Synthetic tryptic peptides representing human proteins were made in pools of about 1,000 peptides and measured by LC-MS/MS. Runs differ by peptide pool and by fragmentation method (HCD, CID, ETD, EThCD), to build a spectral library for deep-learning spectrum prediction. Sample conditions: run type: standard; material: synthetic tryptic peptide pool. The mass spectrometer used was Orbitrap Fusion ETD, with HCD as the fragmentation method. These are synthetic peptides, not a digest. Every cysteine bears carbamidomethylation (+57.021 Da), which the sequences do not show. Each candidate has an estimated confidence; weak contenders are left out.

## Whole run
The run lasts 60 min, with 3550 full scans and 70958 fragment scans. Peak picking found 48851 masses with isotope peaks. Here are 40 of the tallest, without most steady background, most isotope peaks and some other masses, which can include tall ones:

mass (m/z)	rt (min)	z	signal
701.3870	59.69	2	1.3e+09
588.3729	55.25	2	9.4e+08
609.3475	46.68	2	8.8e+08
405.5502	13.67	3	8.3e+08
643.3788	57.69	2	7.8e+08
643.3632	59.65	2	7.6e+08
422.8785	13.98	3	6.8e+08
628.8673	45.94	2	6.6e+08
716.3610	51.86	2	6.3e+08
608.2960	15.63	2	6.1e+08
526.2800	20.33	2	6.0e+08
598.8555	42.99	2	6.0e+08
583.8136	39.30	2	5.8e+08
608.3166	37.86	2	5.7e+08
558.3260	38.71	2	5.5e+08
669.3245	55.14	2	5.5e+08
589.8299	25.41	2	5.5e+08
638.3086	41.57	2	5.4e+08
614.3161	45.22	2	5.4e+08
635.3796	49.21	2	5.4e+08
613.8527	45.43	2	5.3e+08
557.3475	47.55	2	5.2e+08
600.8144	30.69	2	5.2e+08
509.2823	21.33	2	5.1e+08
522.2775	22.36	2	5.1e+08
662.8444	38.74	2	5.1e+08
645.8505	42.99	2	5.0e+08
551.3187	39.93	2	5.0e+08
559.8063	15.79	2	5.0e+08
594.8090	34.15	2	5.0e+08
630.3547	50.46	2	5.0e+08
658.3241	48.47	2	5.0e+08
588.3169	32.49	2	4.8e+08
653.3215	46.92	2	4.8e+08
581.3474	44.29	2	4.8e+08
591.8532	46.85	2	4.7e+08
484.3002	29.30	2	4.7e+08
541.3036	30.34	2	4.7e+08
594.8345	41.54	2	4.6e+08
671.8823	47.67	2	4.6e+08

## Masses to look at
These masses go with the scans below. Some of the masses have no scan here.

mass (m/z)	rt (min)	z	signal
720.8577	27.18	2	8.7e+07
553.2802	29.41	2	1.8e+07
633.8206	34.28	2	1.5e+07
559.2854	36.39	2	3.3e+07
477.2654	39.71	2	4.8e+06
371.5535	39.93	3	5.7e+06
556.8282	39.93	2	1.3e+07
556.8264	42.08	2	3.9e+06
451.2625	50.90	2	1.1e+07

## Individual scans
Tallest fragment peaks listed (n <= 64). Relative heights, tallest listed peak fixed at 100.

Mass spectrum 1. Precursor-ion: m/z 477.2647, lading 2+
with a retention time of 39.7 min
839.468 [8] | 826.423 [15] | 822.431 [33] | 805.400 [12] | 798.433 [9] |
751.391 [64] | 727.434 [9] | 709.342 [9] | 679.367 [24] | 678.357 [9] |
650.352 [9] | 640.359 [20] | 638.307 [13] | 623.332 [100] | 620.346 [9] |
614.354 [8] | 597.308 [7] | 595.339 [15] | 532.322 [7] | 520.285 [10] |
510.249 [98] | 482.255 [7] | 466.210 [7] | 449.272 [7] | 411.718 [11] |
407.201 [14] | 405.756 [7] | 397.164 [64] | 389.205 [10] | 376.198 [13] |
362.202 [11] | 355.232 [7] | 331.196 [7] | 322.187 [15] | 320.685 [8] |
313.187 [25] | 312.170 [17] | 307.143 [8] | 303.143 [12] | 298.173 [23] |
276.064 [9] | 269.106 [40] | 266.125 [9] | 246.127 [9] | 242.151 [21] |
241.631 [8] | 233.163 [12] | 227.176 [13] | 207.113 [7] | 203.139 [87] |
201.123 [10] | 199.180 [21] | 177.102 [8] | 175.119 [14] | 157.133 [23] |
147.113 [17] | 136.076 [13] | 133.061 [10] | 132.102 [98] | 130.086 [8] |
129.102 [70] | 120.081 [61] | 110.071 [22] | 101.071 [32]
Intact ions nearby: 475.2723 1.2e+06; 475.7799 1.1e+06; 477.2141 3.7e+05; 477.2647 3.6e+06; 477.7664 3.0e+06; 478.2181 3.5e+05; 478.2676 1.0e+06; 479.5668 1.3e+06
Assignments: 623.332 b5, 132.102 y1, 510.249 b4, 203.139 y2, 751.391 b6, 397.164 b3, 269.106 b2, 822.431 b7, 101.071 imm Q, 313.187 y3-H2O, 110.071 imm H, 242.151 int QL, 199.180 int LL-CO, 312.170 b5²⁺, 595.339 a5, 376.198 b6²⁺, 227.176 int LL, 805.400 b7-NH3, 411.718 b7²⁺, 266.125 int HQ, 482.255 a4, 331.196 y3, 355.232 int QLL
Putative peptide: MHQLLQAL [secure, 99%]

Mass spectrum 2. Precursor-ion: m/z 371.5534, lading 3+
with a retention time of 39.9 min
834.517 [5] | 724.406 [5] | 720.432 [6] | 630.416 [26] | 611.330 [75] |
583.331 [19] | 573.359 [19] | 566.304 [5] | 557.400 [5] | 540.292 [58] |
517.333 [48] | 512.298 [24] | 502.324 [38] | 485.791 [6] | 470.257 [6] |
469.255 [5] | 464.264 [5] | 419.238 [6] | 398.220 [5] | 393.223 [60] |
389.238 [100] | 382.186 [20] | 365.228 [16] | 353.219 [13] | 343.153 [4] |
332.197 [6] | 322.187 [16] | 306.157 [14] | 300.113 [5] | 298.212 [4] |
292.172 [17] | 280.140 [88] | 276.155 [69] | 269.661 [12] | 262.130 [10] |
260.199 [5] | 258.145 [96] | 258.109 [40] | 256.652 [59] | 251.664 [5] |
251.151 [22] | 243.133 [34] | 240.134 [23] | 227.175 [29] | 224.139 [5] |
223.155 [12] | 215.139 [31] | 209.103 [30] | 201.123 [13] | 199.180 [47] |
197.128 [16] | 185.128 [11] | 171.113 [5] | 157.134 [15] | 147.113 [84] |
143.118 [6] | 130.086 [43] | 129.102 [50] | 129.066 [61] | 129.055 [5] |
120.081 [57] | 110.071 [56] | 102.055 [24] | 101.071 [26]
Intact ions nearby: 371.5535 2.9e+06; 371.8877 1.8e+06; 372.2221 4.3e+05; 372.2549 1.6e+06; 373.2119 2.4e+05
Assignments: 389.238 y3, 258.145 y2-H2O, 280.140 b3, 147.113 y1, 611.330 b6, 276.155 y2, 393.223 b4, 540.292 b5, 120.081 imm F, 110.071 imm H, 129.102 y1-H2O, 199.180 int LL-CO, 130.086 y1-NH3, 502.324 y4, 243.133 int LE, 215.139 int LE-CO, 209.103 int AH, 227.175 int LL, 512.298 y9-H2O²⁺, 102.055 imm E, 251.151 int HL, 573.359 y5, 583.331 a6, 322.187 int AHL, 365.228 a4, 157.134 int AL-CO, 223.155 int HL-CO, 185.128 int AL, 262.130 b3-H2O, 332.197 int LFA, 485.791 y8²⁺, 720.432 y6, 251.664 y4²⁺, 469.255 int AHLF, 398.220 int HLF, 724.406 b7, 298.212 int ALL
Putative peptide: AAHLFALLEK [secure, 99%]

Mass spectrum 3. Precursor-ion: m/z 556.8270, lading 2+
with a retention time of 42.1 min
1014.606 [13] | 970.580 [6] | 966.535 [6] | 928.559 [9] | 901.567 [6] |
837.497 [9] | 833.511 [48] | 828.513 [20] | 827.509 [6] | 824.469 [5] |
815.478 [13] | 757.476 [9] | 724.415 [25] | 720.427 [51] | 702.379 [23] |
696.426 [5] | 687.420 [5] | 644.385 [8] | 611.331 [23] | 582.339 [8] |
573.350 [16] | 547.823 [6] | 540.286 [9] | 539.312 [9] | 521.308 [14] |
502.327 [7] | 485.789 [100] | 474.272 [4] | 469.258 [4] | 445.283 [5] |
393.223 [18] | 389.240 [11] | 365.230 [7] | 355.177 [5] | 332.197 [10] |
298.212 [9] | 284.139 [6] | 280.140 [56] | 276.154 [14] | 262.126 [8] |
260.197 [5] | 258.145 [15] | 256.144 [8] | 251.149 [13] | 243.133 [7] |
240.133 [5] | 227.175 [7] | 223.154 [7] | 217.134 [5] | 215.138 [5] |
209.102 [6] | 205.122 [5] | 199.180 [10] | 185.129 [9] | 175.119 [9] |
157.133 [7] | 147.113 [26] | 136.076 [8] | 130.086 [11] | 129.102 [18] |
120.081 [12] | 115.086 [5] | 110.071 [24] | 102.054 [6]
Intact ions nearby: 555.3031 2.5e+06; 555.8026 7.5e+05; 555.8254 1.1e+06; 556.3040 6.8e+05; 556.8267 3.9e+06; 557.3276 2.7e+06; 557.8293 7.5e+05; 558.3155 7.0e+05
Same neutral mass as scan 2, in a different charge state, but 2 min later. The peaks in common include scan 2's b6, b7, y1, y2, y3, y4, y6 and y8²⁺.
Assignments: 485.789 y8²⁺, 280.140 b3, 720.427 y6, 833.511 y7, 147.113 y1, 724.415 b7, 110.071 imm H, 611.331 b6, 393.223 b4, 129.102 y1-H2O, 258.145 y2-H2O, 276.154 y2, 521.308 y9²⁺, 251.149 int HL, 120.081 imm F, 389.240 y3, 130.086 y1-NH3, 199.180 int LL-CO, 332.197 int LFA, 298.212 int ALL, 185.129 int AL, 837.497 b8, 540.286 b5, 262.126 b3-H2O, 243.133 int LE, 157.133 int AL-CO, 365.230 a4, 502.327 y4, 227.175 int LL, 223.154 int HL-CO, 547.823 prec-H2O²⁺, 102.054 imm E, 209.102 int AH, 970.580 y8, 966.535 b9, 696.426 a7, 445.283 int LFAL, 215.138 int LE-CO, 115.086 a2, 469.258 int AHLF
Putative peptide: AAHLFALLEK [secure, 99%]

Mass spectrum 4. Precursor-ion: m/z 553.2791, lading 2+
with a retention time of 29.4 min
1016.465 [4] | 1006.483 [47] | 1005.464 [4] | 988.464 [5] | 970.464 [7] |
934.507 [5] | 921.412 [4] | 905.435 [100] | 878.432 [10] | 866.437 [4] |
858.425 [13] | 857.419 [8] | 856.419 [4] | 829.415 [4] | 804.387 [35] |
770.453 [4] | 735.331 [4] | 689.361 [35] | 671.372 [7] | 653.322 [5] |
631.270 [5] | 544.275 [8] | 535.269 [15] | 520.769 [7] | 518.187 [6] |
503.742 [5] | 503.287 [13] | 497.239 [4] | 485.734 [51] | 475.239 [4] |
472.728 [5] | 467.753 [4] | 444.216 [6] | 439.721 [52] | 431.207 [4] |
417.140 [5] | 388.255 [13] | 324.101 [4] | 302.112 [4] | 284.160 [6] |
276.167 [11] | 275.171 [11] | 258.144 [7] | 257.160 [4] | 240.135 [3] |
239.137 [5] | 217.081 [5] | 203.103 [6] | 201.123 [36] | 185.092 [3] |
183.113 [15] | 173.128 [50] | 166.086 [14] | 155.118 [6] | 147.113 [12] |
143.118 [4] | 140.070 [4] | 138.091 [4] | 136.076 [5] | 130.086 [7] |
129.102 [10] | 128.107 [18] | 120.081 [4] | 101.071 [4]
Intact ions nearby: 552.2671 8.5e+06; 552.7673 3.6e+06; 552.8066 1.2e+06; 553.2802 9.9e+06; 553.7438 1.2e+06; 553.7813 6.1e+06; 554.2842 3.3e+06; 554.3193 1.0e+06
Assignments: 905.435 y7, 173.128 a2, 1006.483 y8, 201.123 b2, 804.387 y6, 689.361 y5, 183.113 b2-H2O, 388.255 y3, 147.113 y1, 275.171 y2, 129.102 y1-H2O, 544.275 prec-H2O²⁺, 130.086 y1-NH3, 258.144 y2-NH3, 444.216 y7-H2O²⁺, 518.187 int TDWD, 284.160 b3-H2O, 203.103 int TT, 988.464 y8-H2O, 503.742 y8²⁺, 217.081 int TD, 417.140 int DWD, 101.071 imm Q, 257.160 y2-H2O, 302.112 int DW, 185.092 int TT-H2O
Putative peptide: VTTDWDLQK [secure, 99%]

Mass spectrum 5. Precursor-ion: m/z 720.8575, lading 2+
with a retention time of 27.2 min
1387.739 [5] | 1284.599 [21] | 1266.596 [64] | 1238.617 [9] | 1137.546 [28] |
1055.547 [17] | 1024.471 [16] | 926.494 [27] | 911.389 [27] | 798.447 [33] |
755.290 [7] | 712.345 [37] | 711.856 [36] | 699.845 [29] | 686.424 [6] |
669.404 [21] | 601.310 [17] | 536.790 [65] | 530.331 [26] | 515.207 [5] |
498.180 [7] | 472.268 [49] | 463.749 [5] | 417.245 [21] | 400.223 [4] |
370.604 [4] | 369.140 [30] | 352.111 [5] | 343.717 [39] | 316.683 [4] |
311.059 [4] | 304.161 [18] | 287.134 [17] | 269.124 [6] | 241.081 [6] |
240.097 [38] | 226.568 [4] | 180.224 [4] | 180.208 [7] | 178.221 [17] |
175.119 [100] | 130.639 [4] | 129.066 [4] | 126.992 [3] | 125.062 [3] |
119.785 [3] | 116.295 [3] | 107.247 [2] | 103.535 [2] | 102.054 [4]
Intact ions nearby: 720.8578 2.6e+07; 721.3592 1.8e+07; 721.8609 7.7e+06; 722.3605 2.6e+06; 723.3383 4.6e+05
Assignments: 175.119 y1, 536.790 y8²⁺, 1266.596 b10, 472.268 y7²⁺, 343.717 y5²⁺, 240.097 b2, 712.345 prec-NH3²⁺, 711.856 prec-H2O²⁺, 798.447 y6-NH3, 369.140 b3, 1137.546 b9, 911.389 b7, 926.494 y7-NH3, 530.331 y4, 669.404 y5-NH3, 417.245 y3, 304.161 y2, 1055.547 y8-NH3, 287.134 y2-NH3, 601.310 y9²⁺, 1024.471 b8, 498.180 b4, 755.290 b6, 686.424 y5, 515.207 int QEEQ, 352.111 b3-NH3, 463.749 y7-NH3²⁺, 400.223 y3-NH3, 102.054 imm E
Putative peptide: (-17.03)-QQEEQERLLER [secure, 99%]

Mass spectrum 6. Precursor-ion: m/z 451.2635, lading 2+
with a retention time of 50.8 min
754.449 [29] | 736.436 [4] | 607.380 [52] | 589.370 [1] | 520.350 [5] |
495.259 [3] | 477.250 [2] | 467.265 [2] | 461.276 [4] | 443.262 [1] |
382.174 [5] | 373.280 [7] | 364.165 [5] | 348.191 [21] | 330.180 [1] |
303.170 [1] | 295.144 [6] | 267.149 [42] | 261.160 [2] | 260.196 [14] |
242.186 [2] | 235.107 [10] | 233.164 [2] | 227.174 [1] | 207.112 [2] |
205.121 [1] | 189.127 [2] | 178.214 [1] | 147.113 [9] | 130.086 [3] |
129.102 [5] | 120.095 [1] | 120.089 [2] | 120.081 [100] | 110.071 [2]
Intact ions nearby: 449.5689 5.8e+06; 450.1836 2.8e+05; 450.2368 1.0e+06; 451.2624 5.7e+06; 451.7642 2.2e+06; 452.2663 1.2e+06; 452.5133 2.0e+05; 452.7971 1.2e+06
Assignments: 120.081 imm F, 607.380 y5, 267.149 a2, 754.449 y6, 348.191 int SFL, 260.196 y2, 235.107 int FS, 147.113 y1, 373.280 y3, 295.144 b2, 382.174 b3, 520.350 y4, 364.165 b3-H2O, 129.102 y1-H2O, 736.436 y6-H2O, 461.276 int SFLL, 495.259 int FSFL, 130.086 y1-NH3, 207.112 int FS-CO, 261.160 int FL, 242.186 y2-H2O, 233.164 int FL-CO, 330.180 int SFL-H2O, 227.174 int LL, 589.370 y5-H2O
Putative peptide: FFSFLLK [secure, 99%]

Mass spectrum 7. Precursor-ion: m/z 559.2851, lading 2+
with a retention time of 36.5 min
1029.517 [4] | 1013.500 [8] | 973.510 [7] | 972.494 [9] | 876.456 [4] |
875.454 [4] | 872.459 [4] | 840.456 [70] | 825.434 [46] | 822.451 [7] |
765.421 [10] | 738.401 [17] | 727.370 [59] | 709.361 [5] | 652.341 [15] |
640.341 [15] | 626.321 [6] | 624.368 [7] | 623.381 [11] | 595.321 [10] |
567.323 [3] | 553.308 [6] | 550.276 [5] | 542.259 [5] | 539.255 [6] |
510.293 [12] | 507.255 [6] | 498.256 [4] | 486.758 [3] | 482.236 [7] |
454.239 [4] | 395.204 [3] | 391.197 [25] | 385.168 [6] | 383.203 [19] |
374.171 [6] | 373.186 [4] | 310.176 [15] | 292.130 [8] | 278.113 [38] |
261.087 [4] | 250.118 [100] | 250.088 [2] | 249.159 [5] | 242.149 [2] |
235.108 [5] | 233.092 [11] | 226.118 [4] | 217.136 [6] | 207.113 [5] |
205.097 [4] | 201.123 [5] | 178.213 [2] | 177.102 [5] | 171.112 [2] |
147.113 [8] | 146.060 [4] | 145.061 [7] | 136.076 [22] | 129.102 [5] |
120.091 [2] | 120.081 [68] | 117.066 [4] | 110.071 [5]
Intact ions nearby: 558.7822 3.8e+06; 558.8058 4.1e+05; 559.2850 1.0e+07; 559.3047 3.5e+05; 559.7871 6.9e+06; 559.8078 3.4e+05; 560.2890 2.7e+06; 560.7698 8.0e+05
Assignments: 250.118 a2, 840.456 y9, 727.370 y8, 278.113 b2, 391.197 b3, 136.076 imm Y, 383.203 y4, 640.341 y7, 822.451 y9-H2O, 145.061 int SG, 374.171 b3-NH3, 553.308 y6, 709.361 y8-H2O, 110.071 imm H, 550.276 prec-H2O²⁺, 201.123 int LS, 117.066 int SG-CO, 373.186 b3-H2O, 261.087 b2-NH3, 395.204 int SGLH, 171.112 y2-H2O
Putative peptide: NYLSSGLHGLG [secure, 99%]

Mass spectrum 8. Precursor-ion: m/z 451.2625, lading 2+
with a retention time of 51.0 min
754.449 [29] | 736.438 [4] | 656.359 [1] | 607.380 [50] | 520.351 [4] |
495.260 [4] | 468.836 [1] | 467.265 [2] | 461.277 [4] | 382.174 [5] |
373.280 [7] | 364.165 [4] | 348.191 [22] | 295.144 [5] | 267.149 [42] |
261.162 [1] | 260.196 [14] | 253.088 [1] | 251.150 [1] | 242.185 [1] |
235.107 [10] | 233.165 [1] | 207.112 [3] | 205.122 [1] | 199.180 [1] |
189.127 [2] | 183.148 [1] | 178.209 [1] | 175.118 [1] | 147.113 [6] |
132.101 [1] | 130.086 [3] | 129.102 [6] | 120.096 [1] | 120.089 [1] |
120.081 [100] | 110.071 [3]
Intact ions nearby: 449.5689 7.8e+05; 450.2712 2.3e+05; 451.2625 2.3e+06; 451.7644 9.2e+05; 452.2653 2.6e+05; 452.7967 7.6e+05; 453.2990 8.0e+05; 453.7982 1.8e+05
The same precursor as scan 6 and at about the same time. Recurring here: that scan's b2, b3, y1, y2, y3, y4, y5 and y6.
Assignments: 120.081 imm F, 607.380 y5, 267.149 a2, 754.449 y6, 348.191 int SFL, 260.196 y2, 235.107 int FS, 373.280 y3, 147.113 y1, 129.102 y1-H2O, 295.144 b2, 382.174 b3, 520.351 y4, 495.260 int FSFL, 364.165 b3-H2O, 461.277 int SFLL, 736.438 y6-H2O, 130.086 y1-NH3, 207.112 int FS-CO, 233.165 int FL-CO, 242.185 y2-H2O, 261.162 int FL
Putative peptide: FFSFLLK [secure, 99%]

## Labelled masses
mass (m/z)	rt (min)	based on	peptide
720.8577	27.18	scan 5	(-17.03)-QQEEQERLLER
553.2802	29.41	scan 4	VTTDWDLQK
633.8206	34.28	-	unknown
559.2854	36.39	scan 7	NYLSSGLHGLG
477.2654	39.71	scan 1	MHQLLQAL
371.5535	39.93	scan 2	AAHLFALLEK
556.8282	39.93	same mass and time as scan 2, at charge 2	AAHLFALLEK
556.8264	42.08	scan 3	AAHLFALLEK
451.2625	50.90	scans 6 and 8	FFSFLLK